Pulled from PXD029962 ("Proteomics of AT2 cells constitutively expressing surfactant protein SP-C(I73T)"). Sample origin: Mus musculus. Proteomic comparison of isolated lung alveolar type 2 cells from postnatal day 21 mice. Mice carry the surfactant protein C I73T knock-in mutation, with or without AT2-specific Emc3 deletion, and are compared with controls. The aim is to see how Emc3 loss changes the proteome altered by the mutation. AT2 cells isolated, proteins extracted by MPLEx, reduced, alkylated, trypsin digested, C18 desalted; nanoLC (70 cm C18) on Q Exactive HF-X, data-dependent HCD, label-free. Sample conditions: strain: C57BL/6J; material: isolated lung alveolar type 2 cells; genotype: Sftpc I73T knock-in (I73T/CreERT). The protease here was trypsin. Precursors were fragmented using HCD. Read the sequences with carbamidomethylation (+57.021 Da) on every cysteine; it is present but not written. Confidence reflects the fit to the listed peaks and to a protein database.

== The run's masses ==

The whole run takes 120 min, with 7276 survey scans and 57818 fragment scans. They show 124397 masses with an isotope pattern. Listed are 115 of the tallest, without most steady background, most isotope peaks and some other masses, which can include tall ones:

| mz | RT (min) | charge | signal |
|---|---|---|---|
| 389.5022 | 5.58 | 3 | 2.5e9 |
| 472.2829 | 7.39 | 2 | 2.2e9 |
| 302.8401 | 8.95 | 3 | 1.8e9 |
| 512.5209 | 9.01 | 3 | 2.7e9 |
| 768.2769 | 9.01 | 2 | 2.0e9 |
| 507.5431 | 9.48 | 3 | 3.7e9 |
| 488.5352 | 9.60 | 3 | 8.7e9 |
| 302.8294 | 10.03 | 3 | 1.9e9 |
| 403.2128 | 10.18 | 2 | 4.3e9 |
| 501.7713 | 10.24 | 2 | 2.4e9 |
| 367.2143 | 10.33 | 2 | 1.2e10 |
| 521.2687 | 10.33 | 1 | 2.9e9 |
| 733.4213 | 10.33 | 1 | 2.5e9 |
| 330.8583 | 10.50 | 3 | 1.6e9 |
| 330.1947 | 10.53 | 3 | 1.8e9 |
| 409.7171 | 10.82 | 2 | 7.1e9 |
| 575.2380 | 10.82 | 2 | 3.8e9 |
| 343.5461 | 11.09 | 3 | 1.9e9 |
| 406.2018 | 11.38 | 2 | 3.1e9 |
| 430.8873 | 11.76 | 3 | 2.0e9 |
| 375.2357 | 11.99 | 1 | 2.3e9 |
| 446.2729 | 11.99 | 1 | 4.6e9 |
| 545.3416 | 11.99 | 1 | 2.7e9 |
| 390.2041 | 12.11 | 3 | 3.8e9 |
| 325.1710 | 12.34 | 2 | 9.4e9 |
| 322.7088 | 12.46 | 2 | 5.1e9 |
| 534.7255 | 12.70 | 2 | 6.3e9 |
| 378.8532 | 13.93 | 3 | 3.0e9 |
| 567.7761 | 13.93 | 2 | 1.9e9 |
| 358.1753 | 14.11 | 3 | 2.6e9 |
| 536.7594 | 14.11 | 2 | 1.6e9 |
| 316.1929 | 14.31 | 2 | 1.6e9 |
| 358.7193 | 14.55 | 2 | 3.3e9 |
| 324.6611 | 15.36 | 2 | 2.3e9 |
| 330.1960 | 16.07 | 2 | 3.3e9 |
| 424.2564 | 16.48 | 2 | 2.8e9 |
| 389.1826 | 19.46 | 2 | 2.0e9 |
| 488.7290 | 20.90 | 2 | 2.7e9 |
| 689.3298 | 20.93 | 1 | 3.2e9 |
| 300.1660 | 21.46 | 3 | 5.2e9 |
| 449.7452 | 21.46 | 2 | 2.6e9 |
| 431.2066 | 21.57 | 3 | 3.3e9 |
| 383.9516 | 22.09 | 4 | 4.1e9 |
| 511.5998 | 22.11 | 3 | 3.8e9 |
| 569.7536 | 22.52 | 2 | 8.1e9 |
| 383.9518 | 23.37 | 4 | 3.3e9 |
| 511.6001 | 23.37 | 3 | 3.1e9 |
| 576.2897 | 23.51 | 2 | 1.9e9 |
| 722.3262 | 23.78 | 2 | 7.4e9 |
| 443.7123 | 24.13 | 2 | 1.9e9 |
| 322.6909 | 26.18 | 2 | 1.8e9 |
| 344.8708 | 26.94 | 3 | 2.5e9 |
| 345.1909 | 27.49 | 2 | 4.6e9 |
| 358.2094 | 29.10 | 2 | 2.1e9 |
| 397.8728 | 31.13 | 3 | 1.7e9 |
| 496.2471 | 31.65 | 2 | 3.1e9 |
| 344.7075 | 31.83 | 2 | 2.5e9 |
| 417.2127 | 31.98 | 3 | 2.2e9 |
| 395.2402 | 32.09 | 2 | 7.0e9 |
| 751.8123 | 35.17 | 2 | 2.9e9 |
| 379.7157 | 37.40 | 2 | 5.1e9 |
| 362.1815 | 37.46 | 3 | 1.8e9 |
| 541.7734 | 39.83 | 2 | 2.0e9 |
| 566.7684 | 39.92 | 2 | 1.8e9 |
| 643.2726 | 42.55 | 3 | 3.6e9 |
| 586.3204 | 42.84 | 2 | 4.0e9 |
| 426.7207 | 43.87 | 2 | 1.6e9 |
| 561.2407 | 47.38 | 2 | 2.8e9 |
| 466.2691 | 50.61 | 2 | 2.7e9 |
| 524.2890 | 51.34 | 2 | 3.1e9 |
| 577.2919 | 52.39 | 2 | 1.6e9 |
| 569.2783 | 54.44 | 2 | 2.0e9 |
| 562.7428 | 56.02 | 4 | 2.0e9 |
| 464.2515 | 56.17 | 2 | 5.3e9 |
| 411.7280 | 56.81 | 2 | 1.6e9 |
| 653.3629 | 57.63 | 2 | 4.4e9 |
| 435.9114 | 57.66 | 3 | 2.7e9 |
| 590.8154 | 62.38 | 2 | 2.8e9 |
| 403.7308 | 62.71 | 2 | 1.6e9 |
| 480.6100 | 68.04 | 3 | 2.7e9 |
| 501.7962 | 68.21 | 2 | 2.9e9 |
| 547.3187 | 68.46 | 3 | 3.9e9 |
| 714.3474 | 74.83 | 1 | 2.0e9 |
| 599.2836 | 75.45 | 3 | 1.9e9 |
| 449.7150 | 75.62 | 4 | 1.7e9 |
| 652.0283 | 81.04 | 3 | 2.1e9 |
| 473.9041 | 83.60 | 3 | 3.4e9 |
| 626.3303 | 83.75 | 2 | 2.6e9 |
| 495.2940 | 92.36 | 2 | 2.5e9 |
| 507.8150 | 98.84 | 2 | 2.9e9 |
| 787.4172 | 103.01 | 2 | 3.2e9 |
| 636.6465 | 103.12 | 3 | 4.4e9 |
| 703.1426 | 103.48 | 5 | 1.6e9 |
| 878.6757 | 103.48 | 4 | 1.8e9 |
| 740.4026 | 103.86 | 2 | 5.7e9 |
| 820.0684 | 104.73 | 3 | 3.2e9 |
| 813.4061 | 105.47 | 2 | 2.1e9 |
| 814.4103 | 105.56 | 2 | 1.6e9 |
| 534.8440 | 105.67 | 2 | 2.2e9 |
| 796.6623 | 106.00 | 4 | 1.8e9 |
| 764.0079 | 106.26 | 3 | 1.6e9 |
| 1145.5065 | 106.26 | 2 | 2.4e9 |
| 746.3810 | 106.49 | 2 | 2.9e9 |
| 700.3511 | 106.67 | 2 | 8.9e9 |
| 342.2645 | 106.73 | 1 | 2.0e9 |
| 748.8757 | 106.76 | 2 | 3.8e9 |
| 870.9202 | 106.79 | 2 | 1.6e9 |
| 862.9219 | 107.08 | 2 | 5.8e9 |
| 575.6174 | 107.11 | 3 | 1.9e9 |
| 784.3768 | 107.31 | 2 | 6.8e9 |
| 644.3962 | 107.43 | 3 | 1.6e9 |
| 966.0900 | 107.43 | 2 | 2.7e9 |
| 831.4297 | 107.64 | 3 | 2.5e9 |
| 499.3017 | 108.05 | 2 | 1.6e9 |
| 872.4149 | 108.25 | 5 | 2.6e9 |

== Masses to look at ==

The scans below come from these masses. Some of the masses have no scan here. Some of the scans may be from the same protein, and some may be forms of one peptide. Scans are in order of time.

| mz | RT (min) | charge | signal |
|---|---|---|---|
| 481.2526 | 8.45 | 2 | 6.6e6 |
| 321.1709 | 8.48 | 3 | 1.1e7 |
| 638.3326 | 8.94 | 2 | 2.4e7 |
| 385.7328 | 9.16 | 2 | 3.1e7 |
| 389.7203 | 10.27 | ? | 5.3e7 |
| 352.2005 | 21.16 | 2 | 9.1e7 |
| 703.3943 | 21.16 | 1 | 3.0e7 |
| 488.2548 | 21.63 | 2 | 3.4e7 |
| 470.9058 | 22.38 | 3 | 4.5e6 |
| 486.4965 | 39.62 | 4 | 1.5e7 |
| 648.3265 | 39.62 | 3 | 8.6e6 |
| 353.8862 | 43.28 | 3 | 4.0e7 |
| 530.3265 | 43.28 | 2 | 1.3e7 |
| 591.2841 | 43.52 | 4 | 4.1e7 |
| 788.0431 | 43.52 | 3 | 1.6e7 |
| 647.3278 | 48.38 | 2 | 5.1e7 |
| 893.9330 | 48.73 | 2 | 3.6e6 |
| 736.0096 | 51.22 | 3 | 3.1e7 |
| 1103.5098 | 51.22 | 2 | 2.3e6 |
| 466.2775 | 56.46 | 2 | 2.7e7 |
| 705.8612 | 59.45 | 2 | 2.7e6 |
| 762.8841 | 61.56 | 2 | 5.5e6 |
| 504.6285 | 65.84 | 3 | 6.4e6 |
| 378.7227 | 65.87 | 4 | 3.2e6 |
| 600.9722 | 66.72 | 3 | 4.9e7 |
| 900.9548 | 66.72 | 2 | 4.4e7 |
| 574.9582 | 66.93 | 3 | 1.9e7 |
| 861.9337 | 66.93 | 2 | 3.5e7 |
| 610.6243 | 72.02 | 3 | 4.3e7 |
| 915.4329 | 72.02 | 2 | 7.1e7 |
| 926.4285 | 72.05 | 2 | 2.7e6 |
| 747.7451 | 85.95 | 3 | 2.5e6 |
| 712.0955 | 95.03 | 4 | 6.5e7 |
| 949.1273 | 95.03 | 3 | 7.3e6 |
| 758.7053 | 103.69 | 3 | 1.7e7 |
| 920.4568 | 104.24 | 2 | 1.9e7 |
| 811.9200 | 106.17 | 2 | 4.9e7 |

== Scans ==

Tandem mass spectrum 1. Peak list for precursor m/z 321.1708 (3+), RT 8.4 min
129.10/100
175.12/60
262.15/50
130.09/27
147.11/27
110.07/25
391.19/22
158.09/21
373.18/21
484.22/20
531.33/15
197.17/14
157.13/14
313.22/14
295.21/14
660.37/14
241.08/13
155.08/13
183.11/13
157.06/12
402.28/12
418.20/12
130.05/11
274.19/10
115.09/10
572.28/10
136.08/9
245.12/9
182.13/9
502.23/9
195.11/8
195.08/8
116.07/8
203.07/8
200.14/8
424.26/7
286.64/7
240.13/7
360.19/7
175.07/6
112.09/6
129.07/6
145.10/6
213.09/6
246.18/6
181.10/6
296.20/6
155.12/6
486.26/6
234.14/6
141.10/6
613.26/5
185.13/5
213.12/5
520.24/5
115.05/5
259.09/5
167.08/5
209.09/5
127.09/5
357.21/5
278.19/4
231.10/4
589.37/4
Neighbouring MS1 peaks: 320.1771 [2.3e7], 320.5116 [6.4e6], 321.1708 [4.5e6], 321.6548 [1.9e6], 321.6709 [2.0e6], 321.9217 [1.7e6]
Best match: KALEEESR [0.99]
Protein: Myosin-14 (Myh14, Q6URW6)
Fragment assignments: imm R-NH3 (112.09) | y1-NH3 (158.09) | y1 (175.12) | b2-H2O (182.13) | b2-NH3 (183.11) | b2 (200.14) | b4-NH3++ (213.12) | y2-NH3 (245.12) | y2 (262.15) | b3-H2O (295.21) | b3-NH3 (296.20) | b3 (313.22) | y3-H2O (373.18) | y3 (391.19) | b4-H2O (424.26) | y4-H2O (502.23) | y4 (520.24)

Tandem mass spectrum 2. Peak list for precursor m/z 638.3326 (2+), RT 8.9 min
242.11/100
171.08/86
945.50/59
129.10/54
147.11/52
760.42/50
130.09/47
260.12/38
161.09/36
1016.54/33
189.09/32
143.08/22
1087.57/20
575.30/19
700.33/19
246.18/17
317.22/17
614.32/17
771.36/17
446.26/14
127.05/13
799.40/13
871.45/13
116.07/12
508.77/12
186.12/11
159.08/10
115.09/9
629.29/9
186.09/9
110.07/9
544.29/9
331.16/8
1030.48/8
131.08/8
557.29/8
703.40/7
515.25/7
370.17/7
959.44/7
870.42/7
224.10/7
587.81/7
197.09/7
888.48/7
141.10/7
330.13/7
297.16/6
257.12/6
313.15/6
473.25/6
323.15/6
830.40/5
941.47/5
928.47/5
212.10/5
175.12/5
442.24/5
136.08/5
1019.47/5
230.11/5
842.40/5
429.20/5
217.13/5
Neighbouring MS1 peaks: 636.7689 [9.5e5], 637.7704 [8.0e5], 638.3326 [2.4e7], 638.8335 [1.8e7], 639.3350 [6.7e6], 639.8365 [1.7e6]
Best match: TSAAGQGKEEAVK [0.99]
Protein: Myosin-14 (Myh14, Q6URW6)
Fragment assignments: internal-AA-CO (115.09) | y1-H2O (129.10) | y1-NH3 (130.09) | internal-SA-CO (131.08) | internal-AA (143.08) | y1 (147.11) | internal-SA (159.08) | a2 (161.09) | b2-H2O (171.08) | internal-GQ (186.09) | internal-GK (186.12) | b2 (189.09) | internal-SAA-H2O (212.10) | internal-SAA (230.11) | b3-H2O (242.11) | y2 (246.18) | internal-AGQ (257.12) | b3 (260.12) | b4-H2O (313.15) | y3 (317.22) | internal-EEA (330.13) | b4 (331.16) | b5-H2O (370.17) | internal-EEAV (429.20) | y4 (446.26) | y9++ (473.25) | y10++ (508.77) | y11++ (544.29) | y5-H2O (557.29) | y5 (575.30) | y12++ (587.81) | y6 (703.40) | y7 (760.42) | b9 (830.40) | y8-NH3 (871.45) | y8 (888.48) | y9-NH3 (928.47) | y9 (945.50) | b10 (959.44) | y10 (1016.54) | b11 (1030.48) | y11 (1087.57)

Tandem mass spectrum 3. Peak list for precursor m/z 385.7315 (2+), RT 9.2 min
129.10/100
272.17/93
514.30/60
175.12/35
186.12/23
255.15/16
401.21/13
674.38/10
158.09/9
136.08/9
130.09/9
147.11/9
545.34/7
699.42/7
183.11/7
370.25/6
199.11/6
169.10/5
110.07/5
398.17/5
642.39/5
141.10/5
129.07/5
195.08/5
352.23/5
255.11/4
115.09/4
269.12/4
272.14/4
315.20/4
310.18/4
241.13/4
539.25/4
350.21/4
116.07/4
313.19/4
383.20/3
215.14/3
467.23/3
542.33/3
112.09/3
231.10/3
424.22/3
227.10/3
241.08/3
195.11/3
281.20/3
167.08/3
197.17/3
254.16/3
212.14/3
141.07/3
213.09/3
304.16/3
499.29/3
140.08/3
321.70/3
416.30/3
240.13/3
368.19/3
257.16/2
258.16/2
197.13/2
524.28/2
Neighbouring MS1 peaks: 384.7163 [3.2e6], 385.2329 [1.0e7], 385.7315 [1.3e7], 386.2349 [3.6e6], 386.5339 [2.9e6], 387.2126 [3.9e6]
Best match: AGKLEPR [0.99]
Protein: Myosin-14 (Myh14, Q6URW6)
Fragment assignments: imm R-NH3 (112.09) | b2 (129.07) | y1-NH3 (158.09) | y1 (175.12) | internal-GK (186.12) | internal-EP-CO (199.11) | internal-EP (227.10) | b3-NH3 (240.13) | y2-H2O (254.16) | y2-NH3 (255.15) | b3 (257.16) | y2 (272.17) | y5-NH3++ (313.19) | y5++ (321.70) | y6++ (350.21) | b4-H2O (352.23) | b4 (370.25) | y3-H2O (383.20) | y3 (401.21) | b5 (499.29) | y4 (514.30) | y5 (642.39) | y6 (699.42)

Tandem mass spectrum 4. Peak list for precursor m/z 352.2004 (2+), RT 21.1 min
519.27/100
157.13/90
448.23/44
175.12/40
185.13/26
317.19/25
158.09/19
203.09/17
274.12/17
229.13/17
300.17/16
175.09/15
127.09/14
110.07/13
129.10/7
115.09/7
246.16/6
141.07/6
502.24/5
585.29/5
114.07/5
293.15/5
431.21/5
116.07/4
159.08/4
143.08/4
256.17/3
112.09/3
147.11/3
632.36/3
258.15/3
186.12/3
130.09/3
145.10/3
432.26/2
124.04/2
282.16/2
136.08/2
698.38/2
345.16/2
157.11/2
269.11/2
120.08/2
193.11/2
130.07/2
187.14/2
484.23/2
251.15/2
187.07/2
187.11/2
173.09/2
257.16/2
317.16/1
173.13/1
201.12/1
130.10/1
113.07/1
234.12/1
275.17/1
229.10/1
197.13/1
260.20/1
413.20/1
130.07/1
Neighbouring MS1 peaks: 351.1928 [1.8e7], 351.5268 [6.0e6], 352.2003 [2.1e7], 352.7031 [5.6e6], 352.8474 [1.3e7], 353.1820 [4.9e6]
Best match: ALAMAAR [0.99]
Protein: Myosin-14 (Myh14, Q6URW6)
Fragment assignments: imm R-NH3 (112.09) | internal-AA-CO (115.09) | internal-AA (143.08) | y1-H2O (157.11) | a2 (157.13) | y1-NH3 (158.09) | internal-AM-CO (175.09) | y1 (175.12) | b2 (185.13) | internal-AM (203.09) | y2-NH3 (229.13) | y2 (246.16) | b3 (256.17) | internal-AMA (274.12) | y3-NH3 (300.17) | y3 (317.19) | internal-AMAA (345.16) | y4-NH3 (431.21) | y4 (448.23) | y5-NH3 (502.24) | y5 (519.27) | y6 (632.36)

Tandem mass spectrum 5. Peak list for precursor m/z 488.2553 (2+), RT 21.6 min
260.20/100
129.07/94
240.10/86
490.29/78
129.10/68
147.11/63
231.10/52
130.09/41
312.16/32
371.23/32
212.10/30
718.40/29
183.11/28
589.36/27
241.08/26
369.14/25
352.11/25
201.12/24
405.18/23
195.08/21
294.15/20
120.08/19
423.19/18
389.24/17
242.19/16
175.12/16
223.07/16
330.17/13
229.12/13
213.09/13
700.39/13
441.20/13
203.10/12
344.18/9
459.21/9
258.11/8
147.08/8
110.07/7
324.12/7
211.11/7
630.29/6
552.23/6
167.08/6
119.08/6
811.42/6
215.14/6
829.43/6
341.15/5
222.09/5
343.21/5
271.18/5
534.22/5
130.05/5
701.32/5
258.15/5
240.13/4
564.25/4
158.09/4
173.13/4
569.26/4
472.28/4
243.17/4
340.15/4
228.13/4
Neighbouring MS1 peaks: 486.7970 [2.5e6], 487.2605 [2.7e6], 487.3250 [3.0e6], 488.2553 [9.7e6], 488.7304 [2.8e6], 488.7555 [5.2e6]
Best match: EQEVTELK [0.99]
Protein: Myosin-14 (Myh14, Q6URW6)
Fragment assignments: y1-H2O (129.10) | y1-NH3 (130.09) | y1 (147.11) | internal-VT-CO (173.13) | internal-VT-H2O (183.11) | internal-VT (201.12) | internal-TE-CO (203.10) | internal-EV-H2O (211.11) | internal-TE-H2O (213.09) | internal-EV (229.12) | internal-TE (231.10) | b2-H2O (240.10) | b2-NH3 (241.08) | y2-H2O (242.19) | y2-NH3 (243.17) | b2 (258.11) | y2 (260.20) | internal-EVT-H2O (312.16) | internal-EVT (330.17) | internal-TEL (344.18) | b3-H2O (369.14) | y3-H2O (371.23) | y3 (389.24) | internal-EVTE (459.21) | y4-H2O (472.28) | y4 (490.29) | b5-H2O (569.26) | y5 (589.36) | y6-H2O (700.39) | y6 (718.40) | y7-NH3 (829.43)

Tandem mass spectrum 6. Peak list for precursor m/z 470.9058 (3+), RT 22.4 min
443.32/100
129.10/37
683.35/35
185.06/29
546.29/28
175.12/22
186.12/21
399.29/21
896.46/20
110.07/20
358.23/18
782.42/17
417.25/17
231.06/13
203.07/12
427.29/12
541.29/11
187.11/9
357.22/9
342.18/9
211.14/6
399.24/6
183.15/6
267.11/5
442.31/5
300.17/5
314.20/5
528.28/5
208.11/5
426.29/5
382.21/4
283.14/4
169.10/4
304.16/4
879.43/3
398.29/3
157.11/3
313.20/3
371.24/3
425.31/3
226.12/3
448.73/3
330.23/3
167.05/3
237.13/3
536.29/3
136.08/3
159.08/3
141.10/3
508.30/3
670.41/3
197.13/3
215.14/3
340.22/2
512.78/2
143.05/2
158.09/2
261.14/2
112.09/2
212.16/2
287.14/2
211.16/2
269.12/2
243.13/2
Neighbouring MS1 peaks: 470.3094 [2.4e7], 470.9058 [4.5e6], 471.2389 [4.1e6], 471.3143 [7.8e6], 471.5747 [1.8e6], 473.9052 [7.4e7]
Best match: DDVGKNVHELER [0.99]
Protein: Myosin-14 (Myh14, Q6URW6)
Fragment assignments: imm H (110.07) | imm R-NH3 (112.09) | y1-H2O (157.11) | y1-NH3 (158.09) | y1 (175.12) | a2 (203.07) | b2 (231.06) | y2-NH3 (287.14) | internal-GKN (300.17) | y2 (304.16) | y5++ (342.18) | y3-H2O (399.24) | y3 (417.25) | y7++ (448.73) | y8++ (512.78) | y4-H2O (528.28) | y9++ (541.29) | y4 (546.29) | y5 (683.35) | y6 (782.42) | y7-NH3 (879.43) | y7 (896.46)

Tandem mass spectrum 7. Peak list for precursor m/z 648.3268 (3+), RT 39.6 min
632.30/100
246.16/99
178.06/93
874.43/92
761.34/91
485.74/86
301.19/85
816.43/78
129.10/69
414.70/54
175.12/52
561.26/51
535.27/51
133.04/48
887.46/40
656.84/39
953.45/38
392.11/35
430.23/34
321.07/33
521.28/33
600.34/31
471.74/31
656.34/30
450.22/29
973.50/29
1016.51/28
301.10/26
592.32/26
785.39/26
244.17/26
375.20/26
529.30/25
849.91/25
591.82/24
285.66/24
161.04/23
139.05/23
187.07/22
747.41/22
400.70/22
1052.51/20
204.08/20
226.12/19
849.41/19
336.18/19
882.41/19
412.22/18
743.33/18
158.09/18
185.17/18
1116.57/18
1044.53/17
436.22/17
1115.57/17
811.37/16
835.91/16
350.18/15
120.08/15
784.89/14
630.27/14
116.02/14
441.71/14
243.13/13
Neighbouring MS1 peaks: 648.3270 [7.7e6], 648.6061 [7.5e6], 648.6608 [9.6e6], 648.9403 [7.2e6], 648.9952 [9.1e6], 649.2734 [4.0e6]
Best match: RRQEEEAAVLEAGEEAR [0.99]
Protein: Myosin-14 (Myh14, Q6URW6)
Fragment assignments: y1-NH3 (158.09) | y1 (175.12) | internal-GE (187.07) | internal-LE (243.13) | y2 (246.16) | b4++ (285.66) | b5++ (350.18) | y3 (375.20) | b6++ (414.70) | b7-NH3++ (441.71) | b7++ (450.22) | b8++ (485.74) | b9++ (535.27) | y5 (561.26) | b10++ (591.82) | b10++ M+1 (592.32) | y6 (632.30) | b11++ (656.34) | b11++ M+1 (656.84) | y7-H2O (743.33) | y7 (761.34) | b14++ (784.89) | b14++ M+1 (785.39) | b6-NH3 (811.37) | b15++ (849.41) | b15++ M+1 (849.91) | y8 (874.43) | b7-NH3 (882.41) | b8-NH3 (953.45) | y9 (973.50) | y10 (1044.53) | b9-NH3 (1052.51) | y11 (1115.57) | y11 M+1 (1116.57)

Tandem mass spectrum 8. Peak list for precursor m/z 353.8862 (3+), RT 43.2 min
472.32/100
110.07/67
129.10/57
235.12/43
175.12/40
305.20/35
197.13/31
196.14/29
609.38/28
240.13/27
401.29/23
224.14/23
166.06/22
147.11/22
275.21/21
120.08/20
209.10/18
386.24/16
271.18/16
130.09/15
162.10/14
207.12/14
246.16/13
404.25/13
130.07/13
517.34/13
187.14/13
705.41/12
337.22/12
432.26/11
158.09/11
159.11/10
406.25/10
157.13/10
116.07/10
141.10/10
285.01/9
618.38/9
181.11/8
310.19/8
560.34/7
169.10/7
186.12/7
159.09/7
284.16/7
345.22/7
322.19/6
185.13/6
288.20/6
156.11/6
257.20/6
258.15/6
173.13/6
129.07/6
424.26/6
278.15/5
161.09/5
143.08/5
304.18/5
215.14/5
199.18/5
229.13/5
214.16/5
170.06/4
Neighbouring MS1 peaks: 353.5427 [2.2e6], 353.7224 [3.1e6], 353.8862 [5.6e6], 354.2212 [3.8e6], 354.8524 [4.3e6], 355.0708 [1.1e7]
Best match: QLLSTLEKK [0.99]
Protein: Myosin-14 (Myh14, Q6URW6)
Fragment assignments: y1-H2O (129.10) | y1-NH3 (130.09) | y1 (147.11) | a2 (214.16) | b2-H2O (224.14) | y2-H2O (257.20) | y2 (275.21) | b3-H2O (337.22) | y3-H2O (386.24) | y3 (404.25) | b4-H2O (424.26) | y4 (517.34) | y5 (618.38) | y6 (705.41)

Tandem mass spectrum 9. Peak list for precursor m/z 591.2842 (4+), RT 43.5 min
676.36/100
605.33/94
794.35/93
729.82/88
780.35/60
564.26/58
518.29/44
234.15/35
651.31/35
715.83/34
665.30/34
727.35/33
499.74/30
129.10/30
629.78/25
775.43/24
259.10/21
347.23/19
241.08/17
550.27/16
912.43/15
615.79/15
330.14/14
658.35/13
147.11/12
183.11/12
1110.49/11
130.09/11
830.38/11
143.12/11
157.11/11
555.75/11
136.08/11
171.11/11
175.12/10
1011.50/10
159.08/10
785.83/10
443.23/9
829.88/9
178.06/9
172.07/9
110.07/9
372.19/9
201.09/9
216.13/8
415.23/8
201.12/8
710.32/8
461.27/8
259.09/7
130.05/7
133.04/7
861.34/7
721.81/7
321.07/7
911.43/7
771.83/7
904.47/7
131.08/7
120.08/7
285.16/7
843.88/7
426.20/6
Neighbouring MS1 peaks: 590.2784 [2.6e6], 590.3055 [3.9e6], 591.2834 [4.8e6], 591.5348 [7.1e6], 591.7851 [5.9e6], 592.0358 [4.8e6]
Best match: RQAQQDRDEMAEEVASGNLSK [0.99]
Protein: Myosin-14 (Myh14, Q6URW6)
Fragment assignments: y1-H2O (129.10) | y1-NH3 (130.09) | internal-AS-CO (131.08) | internal-VA-CO (143.12) | y1 (147.11) | internal-AS (159.08) | internal-VA (171.11) | internal-GN (172.07) | internal-LS-H2O (183.11) | internal-AE (201.09) | internal-LS (201.12) | y2-H2O (216.13) | y2 (234.15) | internal-EE-H2O (241.08) | internal-EE (259.09) | internal-SGN (259.10) | internal-GNL (285.16) | internal-ASGN (330.14) | y3 (347.23) | internal-SGNL (372.19) | y4 (461.27) | b8++ (499.74) | y5 (518.29) | b9-NH3++ (555.75) | b9++ (564.26) | y6 (605.33) | b10++ (629.78) | y7-H2O (658.35) | b11++ (665.30) | y7 (676.36) | b19+++ (710.32) | b6 (727.35) | b12++ (729.82) | y8 (775.43) | b13-NH3++ (785.83) | b13++ (794.35) | b14++ (843.88) | y9 (904.47) | b9-NH3 (1110.49)

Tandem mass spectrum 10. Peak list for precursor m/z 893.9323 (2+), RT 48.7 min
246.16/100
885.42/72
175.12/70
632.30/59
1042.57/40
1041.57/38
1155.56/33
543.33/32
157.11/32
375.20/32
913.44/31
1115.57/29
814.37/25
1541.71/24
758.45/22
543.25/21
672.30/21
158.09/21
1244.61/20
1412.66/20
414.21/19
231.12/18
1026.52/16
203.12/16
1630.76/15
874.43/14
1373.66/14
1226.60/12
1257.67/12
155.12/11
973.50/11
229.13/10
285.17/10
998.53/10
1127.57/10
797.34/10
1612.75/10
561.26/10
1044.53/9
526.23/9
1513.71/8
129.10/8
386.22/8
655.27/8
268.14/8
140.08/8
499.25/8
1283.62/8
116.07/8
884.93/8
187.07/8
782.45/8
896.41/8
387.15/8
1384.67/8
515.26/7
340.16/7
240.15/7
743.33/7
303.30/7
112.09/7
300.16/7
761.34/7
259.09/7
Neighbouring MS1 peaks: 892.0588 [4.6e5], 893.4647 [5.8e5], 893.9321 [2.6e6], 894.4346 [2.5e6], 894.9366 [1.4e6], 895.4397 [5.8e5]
Against scan 7, the neutral mass is about 156.11 Da lighter. Recurring here: that scan's y3, y5, y6, y7, y8, y9, y10 and y11.
Best match: RQEEEAAVLEAGEEAR [0.99]
Protein: Myosin-14 (Myh14, Q6URW6)
Fragment assignments: imm R-NH3 (112.09) | y1-H2O (157.11) | y1-NH3 (158.09) | y1 (175.12) | internal-GE (187.07) | y2-NH3 (229.13) | y2 (246.16) | internal-EE (259.09) | b2-NH3 (268.14) | b2 (285.17) | y3 (375.20) | a3 (386.22) | internal-QEE (387.15) | b3 (414.21) | a4 (515.26) | b4-NH3 (526.23) | b4 (543.25) | y5 (561.26) | y6 (632.30) | b5-NH3 (655.27) | b5 (672.30) | b6 (743.33) | y7 (761.34) | b7-NH3 (797.34) | b7 (814.37) | y8 (874.43) | p-H2O++ (884.93) | p-NH3++ (885.42) | b8-NH3 (896.41) | b8 (913.44) | y9 (973.50) | a9 (998.53) | b9 (1026.52) | y10 (1044.53) | y11 (1115.57) | a10 (1127.57) | b10 (1155.56) | b11 (1226.60) | y12 (1244.61) | b12 (1283.62) | y13 (1373.66) | a13 (1384.67) | b13 (1412.66) | a14 (1513.71) | b14 (1541.71) | b15 (1612.75) | y15 (1630.76)

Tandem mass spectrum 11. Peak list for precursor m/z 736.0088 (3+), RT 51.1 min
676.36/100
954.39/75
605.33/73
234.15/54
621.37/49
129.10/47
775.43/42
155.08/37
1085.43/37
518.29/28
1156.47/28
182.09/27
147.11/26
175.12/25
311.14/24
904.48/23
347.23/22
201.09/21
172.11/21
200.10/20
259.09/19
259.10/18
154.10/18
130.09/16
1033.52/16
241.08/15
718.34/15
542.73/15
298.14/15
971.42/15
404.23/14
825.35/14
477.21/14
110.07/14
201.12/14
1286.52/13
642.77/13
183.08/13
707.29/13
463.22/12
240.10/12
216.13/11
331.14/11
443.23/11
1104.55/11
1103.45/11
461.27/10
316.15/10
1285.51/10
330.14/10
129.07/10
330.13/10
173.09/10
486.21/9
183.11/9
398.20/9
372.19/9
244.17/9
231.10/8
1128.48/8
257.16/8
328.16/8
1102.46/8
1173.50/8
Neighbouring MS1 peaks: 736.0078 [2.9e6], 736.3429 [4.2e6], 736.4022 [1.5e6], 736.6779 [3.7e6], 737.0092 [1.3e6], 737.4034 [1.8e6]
Relative to scan 9, this peptide measures about 156.10 Da lighter. Shared peaks include scan 9's y2, y3, y4, y5, y6, y7, y8 and y9. Shifted by that mass, divided by the ion's charge: scan 9's b9++ to 486.21 (b8++ here).
Best match: QAQQDRDEMAEEVASGNLSK [0.99]
Protein: Myosin-14 (Myh14, Q6URW6)
Fragment assignments: y1-H2O (129.10) | y1-NH3 (130.09) | y1 (147.11) | a2 (172.11) | internal-AE-CO (173.09) | b2-H2O (182.09) | b2-NH3 (183.08) | internal-LS-H2O (183.11) | b2 (200.10) | internal-AE (201.09) | internal-LS (201.12) | y2-H2O (216.13) | internal-EE-CO (231.10) | y2 (234.15) | internal-EE-H2O (241.08) | internal-EE (259.09) | internal-SGN (259.10) | b3-NH3 (311.14) | b3 (328.16) | internal-AEE (330.13) | internal-ASGN (330.14) | y3 (347.23) | internal-SGNL (372.19) | y4 (461.27) | b8-H2O++ (477.21) | b8++ (486.21) | y5 (518.29) | b9-H2O++ (542.73) | y6 (605.33) | b11-H2O++ (642.77) | y7 (676.36) | b12-H2O++ (707.29) | y8 (775.43) | b7-NH3 (825.35) | y9 (904.48) | b8-NH3 (954.39) | b8 (971.42) | y10 (1033.52) | b9-NH3 (1085.43) | b9 (1102.46) | y11 (1104.55) | b10-NH3 (1156.47) | b10 (1173.50) | b11-NH3 (1285.51) | b11-NH3 M+1 (1286.52)

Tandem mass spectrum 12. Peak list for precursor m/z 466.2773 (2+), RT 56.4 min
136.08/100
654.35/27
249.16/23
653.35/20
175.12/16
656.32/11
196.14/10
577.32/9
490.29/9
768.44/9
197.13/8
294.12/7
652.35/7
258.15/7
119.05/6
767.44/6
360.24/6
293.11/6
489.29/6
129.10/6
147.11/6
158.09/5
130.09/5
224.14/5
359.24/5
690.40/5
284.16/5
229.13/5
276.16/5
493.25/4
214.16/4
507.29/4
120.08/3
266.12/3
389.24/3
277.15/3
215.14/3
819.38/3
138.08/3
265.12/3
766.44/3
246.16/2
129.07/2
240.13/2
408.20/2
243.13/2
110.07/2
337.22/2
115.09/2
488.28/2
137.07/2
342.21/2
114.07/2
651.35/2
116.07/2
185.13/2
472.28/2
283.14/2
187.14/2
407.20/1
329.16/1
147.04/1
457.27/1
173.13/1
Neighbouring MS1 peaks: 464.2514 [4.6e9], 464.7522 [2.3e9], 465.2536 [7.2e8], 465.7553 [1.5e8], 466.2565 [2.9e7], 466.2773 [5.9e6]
Against scan 8, the neutral mass is about 128.10 Da lighter. Recurring here: that scan's y1. Shifted by that mass: scan 8's y3 to 276.16 (y2 here), y4 to 389.24 (y3 here), y5 to 490.29 (y4 here), y6 to 577.32 (y5 here).
Best match: QLLSTLEK [0.99]
Protein: Myosin-14 (Myh14, Q6URW6)
Fragment assignments: y1-H2O (129.10) | y1-NH3 (130.09) | y1 (147.11) | a2 (214.16) | b2-H2O (224.14) | y2-H2O (258.15) | y2 (276.16) | b3-H2O (337.22) | y3 (389.24) | p-H2O++ (457.27) | y4-H2O (472.28) | y4 (490.29) | y5 (577.32) | y6 (690.40)

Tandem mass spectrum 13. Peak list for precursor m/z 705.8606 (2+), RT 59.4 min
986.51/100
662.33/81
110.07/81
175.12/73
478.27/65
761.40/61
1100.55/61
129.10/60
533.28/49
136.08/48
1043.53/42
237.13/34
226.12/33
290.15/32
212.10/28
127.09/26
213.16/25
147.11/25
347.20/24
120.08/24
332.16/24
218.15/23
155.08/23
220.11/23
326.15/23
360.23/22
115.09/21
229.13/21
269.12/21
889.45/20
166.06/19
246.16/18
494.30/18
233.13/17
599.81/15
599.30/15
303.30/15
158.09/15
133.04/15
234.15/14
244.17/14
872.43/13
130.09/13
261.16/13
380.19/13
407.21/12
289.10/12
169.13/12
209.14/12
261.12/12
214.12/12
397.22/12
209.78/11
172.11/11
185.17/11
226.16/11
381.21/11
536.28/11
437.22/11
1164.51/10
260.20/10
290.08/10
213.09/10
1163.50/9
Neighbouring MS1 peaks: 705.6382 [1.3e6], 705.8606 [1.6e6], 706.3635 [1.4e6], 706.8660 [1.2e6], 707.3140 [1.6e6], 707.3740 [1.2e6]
Best match: VGGPGGPQVEWTAR [0.99]
Protein: Myosin-14 (Myh14, Q6URW6)
Fragment assignments: internal-GP-CO (127.09) | a2 (129.10) | internal-GP (155.08) | y1-NH3 (158.09) | y1 (175.12) | internal-GGP (212.10) | b3 (214.12) | internal-PQ (226.12) | y2-NH3 (229.13) | y2 (246.16) | internal-GGPG (269.12) | y3 (347.20) | b6-H2O (407.21) | internal-PGGPQ (437.22) | y4 (533.28) | internal-PGGPQV (536.28) | y11++ (599.30) | y11++ M+1 (599.81) | y5 (662.33) | y6 (761.40) | y7-NH3 (872.43) | y7 (889.45) | y8 (986.51) | y9 (1043.53) | y10 (1100.55)

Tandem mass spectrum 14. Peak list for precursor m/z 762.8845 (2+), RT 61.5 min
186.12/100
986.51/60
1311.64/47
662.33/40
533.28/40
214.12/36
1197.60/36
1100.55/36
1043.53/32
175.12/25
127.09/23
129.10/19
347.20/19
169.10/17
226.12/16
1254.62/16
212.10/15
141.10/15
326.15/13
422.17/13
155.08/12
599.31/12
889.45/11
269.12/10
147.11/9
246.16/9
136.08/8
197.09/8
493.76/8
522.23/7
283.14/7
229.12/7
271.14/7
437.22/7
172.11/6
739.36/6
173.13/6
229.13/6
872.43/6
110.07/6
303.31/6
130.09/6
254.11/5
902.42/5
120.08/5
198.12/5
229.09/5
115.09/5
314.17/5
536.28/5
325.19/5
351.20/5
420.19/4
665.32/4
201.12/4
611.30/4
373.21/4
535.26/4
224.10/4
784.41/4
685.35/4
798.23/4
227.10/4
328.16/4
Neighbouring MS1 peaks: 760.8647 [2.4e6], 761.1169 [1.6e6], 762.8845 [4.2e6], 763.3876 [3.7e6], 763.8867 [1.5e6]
Against scan 13, this peptide measures about 114.05 Da heavier. The peaks in common include that scan's y3, y4, y5, y7, y8, y9, y10 and y11++. Shifted by that mass: scan 13's b3 to 328.16 (b4 here).
Best match: NVGGPGGPQVEWTAR [0.99]
Protein: Myosin-14 (Myh14, Q6URW6)
Fragment assignments: internal-GP-CO (127.09) | internal-GP (155.08) | y1 (175.12) | a2 (186.12) | b2-NH3 (197.09) | internal-PQ-CO (198.12) | internal-VE-CO (201.12) | internal-GGP (212.10) | b2 (214.12) | internal-PQ (226.12) | internal-VE (229.12) | y2-NH3 (229.13) | y2 (246.16) | b3-NH3 (254.11) | internal-GGPG (269.12) | b3 (271.14) | internal-GPQ (283.14) | internal-PQV (325.19) | b4 (328.16) | y3 (347.20) | internal-PGGPQ (437.22) | y8++ (493.76) | b7-NH3 (522.23) | y4 (533.28) | internal-PGGPQV (536.28) | y11++ (599.31) | y5 (662.33) | y7-NH3 (872.43) | y7 (889.45) | y8 (986.51) | y9 (1043.53) | y10 (1100.55) | y11 (1197.60) | y12 (1254.62) | y13 (1311.64)

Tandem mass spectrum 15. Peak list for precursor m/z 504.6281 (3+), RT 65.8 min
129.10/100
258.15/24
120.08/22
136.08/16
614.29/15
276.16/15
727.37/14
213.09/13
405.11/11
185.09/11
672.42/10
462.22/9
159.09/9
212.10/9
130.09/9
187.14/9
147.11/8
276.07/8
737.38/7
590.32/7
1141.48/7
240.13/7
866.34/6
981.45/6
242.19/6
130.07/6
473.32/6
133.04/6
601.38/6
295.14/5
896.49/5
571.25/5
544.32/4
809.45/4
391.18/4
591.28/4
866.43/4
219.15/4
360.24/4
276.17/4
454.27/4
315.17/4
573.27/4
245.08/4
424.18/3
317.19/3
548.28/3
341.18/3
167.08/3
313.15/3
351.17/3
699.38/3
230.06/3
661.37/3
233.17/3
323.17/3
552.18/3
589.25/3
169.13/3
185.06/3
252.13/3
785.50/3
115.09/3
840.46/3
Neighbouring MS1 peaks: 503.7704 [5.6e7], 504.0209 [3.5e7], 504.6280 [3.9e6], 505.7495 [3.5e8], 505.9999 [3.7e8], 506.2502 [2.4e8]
Best match: QRAEELLAQLGRK [0.99]
Protein: Myosin-14 (Myh14, Q6URW6)
Fragment assignments: y1-H2O (129.10) | y1-NH3 (130.09) | y1 (147.11) | y3 (360.24) | y4 (473.32) | y5 (601.38) | b5 (614.29) | y6 (672.42) | a6 (699.38) | b6 (727.37) | y7 (785.50) | b7 (840.46)

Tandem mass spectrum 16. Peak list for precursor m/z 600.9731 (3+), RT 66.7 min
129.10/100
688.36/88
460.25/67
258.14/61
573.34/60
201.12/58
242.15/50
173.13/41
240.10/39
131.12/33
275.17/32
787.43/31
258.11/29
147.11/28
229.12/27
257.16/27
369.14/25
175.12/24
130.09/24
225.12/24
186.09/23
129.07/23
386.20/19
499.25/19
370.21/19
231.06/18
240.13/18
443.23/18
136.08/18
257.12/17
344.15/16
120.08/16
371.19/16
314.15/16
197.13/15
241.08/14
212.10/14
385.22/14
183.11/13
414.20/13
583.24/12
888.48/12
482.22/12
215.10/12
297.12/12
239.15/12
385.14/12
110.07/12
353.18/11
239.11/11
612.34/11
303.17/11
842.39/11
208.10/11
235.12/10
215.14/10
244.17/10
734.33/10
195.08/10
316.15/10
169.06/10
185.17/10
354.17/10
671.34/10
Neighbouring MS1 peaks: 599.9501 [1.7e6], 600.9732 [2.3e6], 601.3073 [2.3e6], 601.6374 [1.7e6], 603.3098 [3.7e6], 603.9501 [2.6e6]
Best match: LQQELDDATVDLGQQK [0.99]
Protein: Myosin-14 (Myh14, Q6URW6)
Fragment assignments: y1-H2O (129.10) | y1-NH3 (130.09) | y1 (147.11) | internal-TV-CO (173.13) | internal-TV-H2O (183.11) | internal-GQ (186.09) | internal-TV (201.12) | internal-VD (215.10) | b2-NH3 (225.12) | internal-LD (229.12) | internal-DD (231.06) | internal-QE-H2O (240.10) | b2 (242.15) | internal-QQ (257.12) | y2-H2O (257.16) | internal-QE (258.11) | y2-NH3 (258.14) | y2 (275.17) | internal-GQQ (314.15) | internal-TVD (316.15) | internal-LDD (344.15) | b3-NH3 (353.18) | b3 (370.21) | internal-QEL (371.19) | y3-H2O (385.22) | y3-NH3 (386.20) | internal-DLGQ (414.20) | y4-NH3 (443.23) | y4 (460.25) | b4-NH3 (482.22) | b4 (499.25) | y5 (573.34) | b5 (612.34) | y6-NH3 (671.34) | y6 (688.36) | y7 (787.43) | b7 (842.39) | y8 (888.48)

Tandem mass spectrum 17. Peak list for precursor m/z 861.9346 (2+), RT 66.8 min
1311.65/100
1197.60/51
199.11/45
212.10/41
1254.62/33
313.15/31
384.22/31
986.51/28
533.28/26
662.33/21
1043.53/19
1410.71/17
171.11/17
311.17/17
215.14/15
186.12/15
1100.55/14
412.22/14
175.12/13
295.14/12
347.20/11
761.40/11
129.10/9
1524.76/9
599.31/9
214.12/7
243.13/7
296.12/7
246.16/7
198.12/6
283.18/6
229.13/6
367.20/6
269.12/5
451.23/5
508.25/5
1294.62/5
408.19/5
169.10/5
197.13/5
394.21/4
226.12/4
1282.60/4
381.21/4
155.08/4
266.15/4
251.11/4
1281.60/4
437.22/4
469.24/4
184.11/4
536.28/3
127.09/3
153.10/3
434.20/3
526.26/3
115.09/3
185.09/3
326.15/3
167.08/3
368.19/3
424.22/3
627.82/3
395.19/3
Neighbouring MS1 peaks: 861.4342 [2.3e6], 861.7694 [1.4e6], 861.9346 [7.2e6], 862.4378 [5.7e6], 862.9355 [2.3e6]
Compared with scan 14, the neutral mass is about 198.10 Da heavier. The peaks in common include that scan's y5, y8, y9, y10, y11, y11++, y12 and y13. Moved by the same mass: that scan's b2 to 412.22 (b4 here), b3 to 469.24 (b5 here), b4 to 526.26 (b6 here).
Best match: TPNVGGPGGPQVEWTAR [0.99]
Protein: Myosin-14 (Myh14, Q6URW6)
Fragment assignments: internal-GP-CO (127.09) | internal-GP (155.08) | a2 (171.11) | y1 (175.12) | internal-PN-CO (184.11) | internal-NV-CO (186.12) | internal-PQ-CO (198.12) | b2 (199.11) | internal-PN (212.10) | internal-NV (214.12) | internal-PQ (226.12) | y2-NH3 (229.13) | y2 (246.16) | internal-GGPG (269.12) | b3-H2O (295.14) | b3-NH3 (296.12) | internal-PNV (311.17) | b3 (313.15) | y3 (347.20) | internal-PNVG (368.19) | a4 (384.22) | b4-H2O (394.21) | b4-NH3 (395.19) | b4 (412.22) | internal-PGGPQ (437.22) | b5-H2O (451.23) | b5 (469.24) | b6-H2O (508.25) | b6 (526.26) | y4 (533.28) | internal-PGGPQV (536.28) | y11++ (599.31) | y12++ (627.82) | y5 (662.33) | y6 (761.40) | y8 (986.51) | y9 (1043.53) | y10 (1100.55) | y11 (1197.60) | y12 (1254.62) | y13-NH3 (1294.62) | y13 (1311.65) | y14 (1410.71) | y15 (1524.76)

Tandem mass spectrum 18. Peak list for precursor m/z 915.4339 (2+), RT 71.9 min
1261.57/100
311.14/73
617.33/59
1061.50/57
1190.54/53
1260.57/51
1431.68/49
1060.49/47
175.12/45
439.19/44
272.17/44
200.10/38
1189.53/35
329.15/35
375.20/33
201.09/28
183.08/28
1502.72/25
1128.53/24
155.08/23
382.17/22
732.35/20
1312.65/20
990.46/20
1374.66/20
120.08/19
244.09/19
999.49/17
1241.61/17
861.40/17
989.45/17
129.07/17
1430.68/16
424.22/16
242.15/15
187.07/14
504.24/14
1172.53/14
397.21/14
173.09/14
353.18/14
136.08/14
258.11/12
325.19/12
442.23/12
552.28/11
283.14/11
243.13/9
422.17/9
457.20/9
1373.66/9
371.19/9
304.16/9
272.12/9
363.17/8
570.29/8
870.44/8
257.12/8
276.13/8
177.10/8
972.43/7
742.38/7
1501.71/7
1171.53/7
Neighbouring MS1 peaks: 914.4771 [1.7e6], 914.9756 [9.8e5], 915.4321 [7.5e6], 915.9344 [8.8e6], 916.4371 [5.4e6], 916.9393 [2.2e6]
Best match: EAQAGLAEAQEDLEAER [0.99]
Protein: Myosin-14 (Myh14, Q6URW6)
Fragment assignments: internal-AG (129.07) | a2 (173.09) | y1 (175.12) | b2-H2O (183.08) | internal-AQ (200.10) | b2 (201.09) | internal-AGL (242.15) | internal-LE (243.13) | internal-QAG (257.12) | internal-QE (258.11) | internal-AEA (272.12) | y2 (304.16) | b3-H2O (311.14) | b3 (329.15) | internal-GLAE (371.19) | y3 (375.20) | b4-H2O (382.17) | b5-H2O (439.19) | b5 (457.20) | y4 (504.24) | b6-H2O (552.28) | b6 (570.29) | y5 (617.33) | y6 (732.35) | y7 (861.40) | y8-NH3 (972.43) | y8 (989.45) | y8 M+1 (990.46) | y9 (1060.49) | y9 M+1 (1061.50) | y10-H2O (1171.53) | y10 (1189.53) | y11 (1260.57) | y12 (1373.66) | y13 (1430.68) | y14 (1501.71)

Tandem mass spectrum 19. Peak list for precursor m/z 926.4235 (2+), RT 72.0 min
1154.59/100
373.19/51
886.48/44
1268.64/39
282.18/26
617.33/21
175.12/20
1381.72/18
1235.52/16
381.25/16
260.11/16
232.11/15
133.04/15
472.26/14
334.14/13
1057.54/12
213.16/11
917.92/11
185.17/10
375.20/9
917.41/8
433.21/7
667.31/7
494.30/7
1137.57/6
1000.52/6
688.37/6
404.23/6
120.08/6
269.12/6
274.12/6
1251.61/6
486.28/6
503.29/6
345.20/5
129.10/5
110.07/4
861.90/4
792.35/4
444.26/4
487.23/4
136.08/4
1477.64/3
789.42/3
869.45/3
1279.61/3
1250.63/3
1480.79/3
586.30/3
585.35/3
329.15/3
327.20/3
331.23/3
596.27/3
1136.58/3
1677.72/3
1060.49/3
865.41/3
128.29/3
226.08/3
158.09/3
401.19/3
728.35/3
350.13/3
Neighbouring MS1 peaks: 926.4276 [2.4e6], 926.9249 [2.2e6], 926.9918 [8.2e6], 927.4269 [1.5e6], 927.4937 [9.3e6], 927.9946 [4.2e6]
Best match: none found

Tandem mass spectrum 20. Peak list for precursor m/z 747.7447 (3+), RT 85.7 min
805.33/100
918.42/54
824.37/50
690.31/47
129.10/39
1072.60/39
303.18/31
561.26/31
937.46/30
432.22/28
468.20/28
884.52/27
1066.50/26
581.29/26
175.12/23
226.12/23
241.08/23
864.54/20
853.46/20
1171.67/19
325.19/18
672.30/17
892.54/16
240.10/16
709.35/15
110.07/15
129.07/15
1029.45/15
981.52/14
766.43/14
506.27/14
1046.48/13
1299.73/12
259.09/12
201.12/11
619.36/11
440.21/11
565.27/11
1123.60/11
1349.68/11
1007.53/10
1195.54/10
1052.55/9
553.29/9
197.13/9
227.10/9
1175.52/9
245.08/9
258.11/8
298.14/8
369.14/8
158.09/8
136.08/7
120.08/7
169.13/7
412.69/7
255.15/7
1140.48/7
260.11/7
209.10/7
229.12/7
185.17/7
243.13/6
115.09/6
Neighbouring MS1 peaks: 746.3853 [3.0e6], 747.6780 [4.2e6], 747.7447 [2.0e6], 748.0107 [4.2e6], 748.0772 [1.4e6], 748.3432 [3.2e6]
Best match: KVASRPGPVPEAAQSFLYAPR [0.99]
Protein: Myosin-14 (Myh14, Q6URW6)
Fragment assignments: imm F (120.08) | imm Y (136.08) | y1-NH3 (158.09) | y1 (175.12) | y2-NH3 (255.15) | y4 (506.27) | y10-H2O++ (553.29) | y5 (619.36) | y6 (766.43) | y7 (853.46) | a9 (864.54) | b9 (892.54) | y8 (981.52) | y19++ (1007.53) | y9 (1052.55) | y10 (1123.60) | b12-H2O (1171.67) | y12 (1349.68)

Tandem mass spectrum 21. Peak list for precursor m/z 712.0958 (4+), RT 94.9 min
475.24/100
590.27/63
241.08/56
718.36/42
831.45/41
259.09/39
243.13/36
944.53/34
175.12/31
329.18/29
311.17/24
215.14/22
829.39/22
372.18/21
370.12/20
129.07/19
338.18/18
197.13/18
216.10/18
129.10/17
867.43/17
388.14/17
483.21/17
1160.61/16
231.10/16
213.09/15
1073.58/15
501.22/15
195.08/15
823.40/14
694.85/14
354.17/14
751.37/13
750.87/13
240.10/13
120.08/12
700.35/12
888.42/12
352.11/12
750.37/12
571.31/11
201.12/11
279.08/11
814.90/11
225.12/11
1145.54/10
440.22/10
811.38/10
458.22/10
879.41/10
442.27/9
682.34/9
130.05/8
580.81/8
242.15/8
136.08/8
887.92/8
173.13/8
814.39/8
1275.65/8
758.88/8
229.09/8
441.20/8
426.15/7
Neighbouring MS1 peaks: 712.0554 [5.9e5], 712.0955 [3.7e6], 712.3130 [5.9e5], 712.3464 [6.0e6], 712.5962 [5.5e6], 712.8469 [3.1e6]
Best match: LSQLEEELEEEQNNSELLKDHYR [0.99]
Protein: Myosin-14 (Myh14, Q6URW6)
Fragment assignments: imm Y (136.08) | a2 (173.13) | y1 (175.12) | b2 (201.12) | internal-LE-CO (215.14) | internal-SQ (216.10) | internal-LE-H2O (225.12) | internal-NN (229.09) | internal-EE-CO (231.10) | internal-EE-H2O (241.08) | internal-QL (242.15) | internal-LE (243.13) | internal-EE (259.09) | b3-H2O (311.17) | b3 (329.18) | y2 (338.18) | internal-LEE-H2O (354.17) | internal-EEE-H2O (370.12) | internal-LEE (372.18) | internal-EEE (388.14) | b4 (442.27) | internal-SQLE (458.22) | y3 (475.24) | internal-LEEE (501.22) | b5 (571.31) | y9++ (580.81) | y4 (590.27) | b6-H2O (682.34) | y11++ (694.85) | b6 (700.35) | y5 (718.36) | y12-NH3++ (750.37) | y12-NH3++ M+1 (750.87) | y12-NH3++ M+2 (751.37) | y12++ (758.88) | b7-H2O (811.38) | y13-H2O++ (814.39) | y13-H2O++ M+1 (814.90) | y13++ (823.40) | b7 (829.39) | y6 (831.45) | y14-NH3++ (879.41) | y14++ (887.92) | y14++ M+1 (888.42) | y7 (944.53) | y8 (1073.58) | y9 (1160.61)

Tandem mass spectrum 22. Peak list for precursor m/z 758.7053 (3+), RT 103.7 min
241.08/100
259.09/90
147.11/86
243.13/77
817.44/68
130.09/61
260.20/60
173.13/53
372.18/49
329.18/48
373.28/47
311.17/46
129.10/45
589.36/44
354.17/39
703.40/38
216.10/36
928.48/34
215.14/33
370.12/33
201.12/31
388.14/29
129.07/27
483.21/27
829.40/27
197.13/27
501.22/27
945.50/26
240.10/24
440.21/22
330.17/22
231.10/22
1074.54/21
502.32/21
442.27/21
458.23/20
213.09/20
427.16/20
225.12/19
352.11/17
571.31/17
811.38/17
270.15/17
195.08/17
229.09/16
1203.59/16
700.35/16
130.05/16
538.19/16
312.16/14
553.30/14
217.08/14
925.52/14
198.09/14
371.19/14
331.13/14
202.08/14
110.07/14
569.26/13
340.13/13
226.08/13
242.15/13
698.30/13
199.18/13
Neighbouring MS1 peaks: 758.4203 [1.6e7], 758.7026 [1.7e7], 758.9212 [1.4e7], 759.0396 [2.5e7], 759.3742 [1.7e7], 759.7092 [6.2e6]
Compared with scan 21, this peptide measures about 571.26 Da lighter. Recurring here: that scan's b2, b3, b4, b5, b6 and b7. Moved by the same mass: that scan's y8 to 502.32 (y4 here), y9 to 589.36 (y5 here).
Best match: LSQLEEELEEEQNNSELLK [0.99]
Protein: Myosin-14 (Myh14, Q6URW6)
Fragment assignments: y1-H2O (129.10) | y1-NH3 (130.09) | y1 (147.11) | a2 (173.13) | internal-SQ-H2O (198.09) | b2 (201.12) | internal-NS (202.08) | internal-LE-CO (215.14) | internal-SQ (216.10) | internal-SE (217.08) | internal-LE-H2O (225.12) | internal-NN (229.09) | internal-EE-CO (231.10) | internal-EE-H2O (241.08) | internal-QL (242.15) | internal-LE (243.13) | internal-EE (259.09) | y2 (260.20) | b3-H2O (311.17) | b3-NH3 (312.16) | b3 (329.18) | internal-SEL (330.17) | internal-NSE (331.13) | internal-LEE-H2O (354.17) | internal-EEE-H2O (370.12) | internal-QLE (371.19) | internal-LEE (372.18) | y3 (373.28) | internal-EEE (388.14) | b4 (442.27) | internal-SQLE (458.23) | internal-LEEE (501.22) | y4 (502.32) | b5-H2O (553.30) | b5 (571.31) | y5 (589.36) | b6 (700.35) | y6 (703.40) | b7-H2O (811.38) | y7 (817.44) | b7 (829.40) | y8-NH3 (928.48) | y8 (945.50) | y9 (1074.54) | y10 (1203.59)

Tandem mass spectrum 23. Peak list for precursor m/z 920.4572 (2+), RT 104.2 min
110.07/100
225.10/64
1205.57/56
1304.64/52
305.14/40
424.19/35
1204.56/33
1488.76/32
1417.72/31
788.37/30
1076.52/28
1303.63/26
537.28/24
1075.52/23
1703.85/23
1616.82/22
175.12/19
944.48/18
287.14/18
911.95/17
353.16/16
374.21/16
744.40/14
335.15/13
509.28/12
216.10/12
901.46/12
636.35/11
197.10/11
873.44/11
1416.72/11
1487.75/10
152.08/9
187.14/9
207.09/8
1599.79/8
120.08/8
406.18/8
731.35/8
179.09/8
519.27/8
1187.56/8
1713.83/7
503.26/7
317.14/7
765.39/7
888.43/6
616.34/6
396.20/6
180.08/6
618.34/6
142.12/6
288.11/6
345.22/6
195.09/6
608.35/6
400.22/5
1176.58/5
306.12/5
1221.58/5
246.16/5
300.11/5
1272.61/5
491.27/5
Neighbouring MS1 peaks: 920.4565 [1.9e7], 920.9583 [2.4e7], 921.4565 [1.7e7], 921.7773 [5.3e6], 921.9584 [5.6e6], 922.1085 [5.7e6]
Best match: HSQALVEMAEQLEQAR [0.99]
Protein: Myosin-14 (Myh14, Q6URW6)
Fragment assignments: imm H (110.07) | y1 (175.12) | a2 (197.10) | b2-H2O (207.09) | internal-SQ (216.10) | b2 (225.10) | y2 (246.16) | internal-SQA (287.14) | b3-H2O (335.15) | b3 (353.16) | y3 (374.21) | a4 (396.20) | internal-SQAL (400.22) | b4-H2O (406.18) | b4 (424.19) | y4 (503.26) | a5 (509.28) | b5-H2O (519.27) | b5 (537.28) | a6 (608.35) | y5 (616.34) | b6-H2O (618.34) | b6 (636.35) | y6 (744.40) | b7 (765.39) | y7 (873.44) | y8 (944.48) | y9 (1075.52) | y9 M+1 (1076.52) | y10 (1204.56) | y11 (1303.63) | y12 (1416.72) | y13 (1487.75)

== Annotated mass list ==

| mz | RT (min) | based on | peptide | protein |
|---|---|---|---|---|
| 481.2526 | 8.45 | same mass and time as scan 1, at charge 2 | KALEEESR | Myh14 |
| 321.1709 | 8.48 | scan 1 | KALEEESR | Myh14 |
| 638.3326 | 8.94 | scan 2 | TSAAGQGKEEAVK | Myh14 |
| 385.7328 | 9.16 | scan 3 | AGKLEPR | Myh14 |
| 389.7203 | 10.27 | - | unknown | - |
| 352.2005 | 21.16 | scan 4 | ALAMAAR | Myh14 |
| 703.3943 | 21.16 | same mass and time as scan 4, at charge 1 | ALAMAAR | Myh14 |
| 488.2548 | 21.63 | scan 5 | EQEVTELK | Myh14 |
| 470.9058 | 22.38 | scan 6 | DDVGKNVHELER | Myh14 |
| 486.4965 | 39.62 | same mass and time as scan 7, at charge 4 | RRQEEEAAVLEAGEEAR | Myh14 |
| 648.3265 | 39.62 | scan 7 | RRQEEEAAVLEAGEEAR | Myh14 |
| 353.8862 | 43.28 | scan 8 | QLLSTLEKK | Myh14 |
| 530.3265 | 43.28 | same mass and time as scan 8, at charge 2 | QLLSTLEKK | Myh14 |
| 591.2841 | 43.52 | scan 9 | RQAQQDRDEMAEEVASGNLSK | Myh14 |
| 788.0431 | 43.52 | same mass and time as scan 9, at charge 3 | RQAQQDRDEMAEEVASGNLSK | Myh14 |
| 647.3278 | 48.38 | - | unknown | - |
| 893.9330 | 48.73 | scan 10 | RQEEEAAVLEAGEEAR | Myh14 |
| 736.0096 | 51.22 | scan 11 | QAQQDRDEMAEEVASGNLSK | Myh14 |
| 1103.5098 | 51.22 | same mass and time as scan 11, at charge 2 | QAQQDRDEMAEEVASGNLSK | Myh14 |
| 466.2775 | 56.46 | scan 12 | QLLSTLEK | Myh14 |
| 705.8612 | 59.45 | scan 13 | VGGPGGPQVEWTAR | Myh14 |
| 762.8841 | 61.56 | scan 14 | NVGGPGGPQVEWTAR | Myh14 |
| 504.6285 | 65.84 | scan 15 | QRAEELLAQLGRK | Myh14 |
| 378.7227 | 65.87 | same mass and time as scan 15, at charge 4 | QRAEELLAQLGRK | Myh14 |
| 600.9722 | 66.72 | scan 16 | LQQELDDATVDLGQQK | Myh14 |
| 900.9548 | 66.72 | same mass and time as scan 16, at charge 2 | LQQELDDATVDLGQQK | Myh14 |
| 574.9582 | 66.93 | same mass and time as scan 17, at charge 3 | TPNVGGPGGPQVEWTAR | Myh14 |
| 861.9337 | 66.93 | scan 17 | TPNVGGPGGPQVEWTAR | Myh14 |
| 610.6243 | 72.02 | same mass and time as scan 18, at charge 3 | EAQAGLAEAQEDLEAER | Myh14 |
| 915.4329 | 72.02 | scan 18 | EAQAGLAEAQEDLEAER | Myh14 |
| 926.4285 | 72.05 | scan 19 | unknown | - |
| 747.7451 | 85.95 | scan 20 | KVASRPGPVPEAAQSFLYAPR | Myh14 |
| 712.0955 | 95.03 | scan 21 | LSQLEEELEEEQNNSELLKDHYR | Myh14 |
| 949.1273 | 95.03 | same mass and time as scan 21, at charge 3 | LSQLEEELEEEQNNSELLKDHYR | Myh14 |
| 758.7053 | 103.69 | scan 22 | LSQLEEELEEEQNNSELLK | Myh14 |
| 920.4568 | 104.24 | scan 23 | HSQALVEMAEQLEQAR | Myh14 |
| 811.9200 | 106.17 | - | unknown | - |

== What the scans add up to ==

- Scans 1, 2, 3, 4, 5, 6, 7, 8, 9, 10, 11, 12, 13, 14, 15, 16, 17, 18, 20, 21, 22 and 23: 22 peptides of Myosin-14 (Myh14, Q6URW6). These scans cover residues 12-49, 708-714, 1097-1109, 1136-1152, 1194-1209, 1222-1237, 1399-1415, 1446-1470, 1542-1553, 1634-1640, 1654-1666, 1725-1745 and 1759-1781 of its 2000 residues.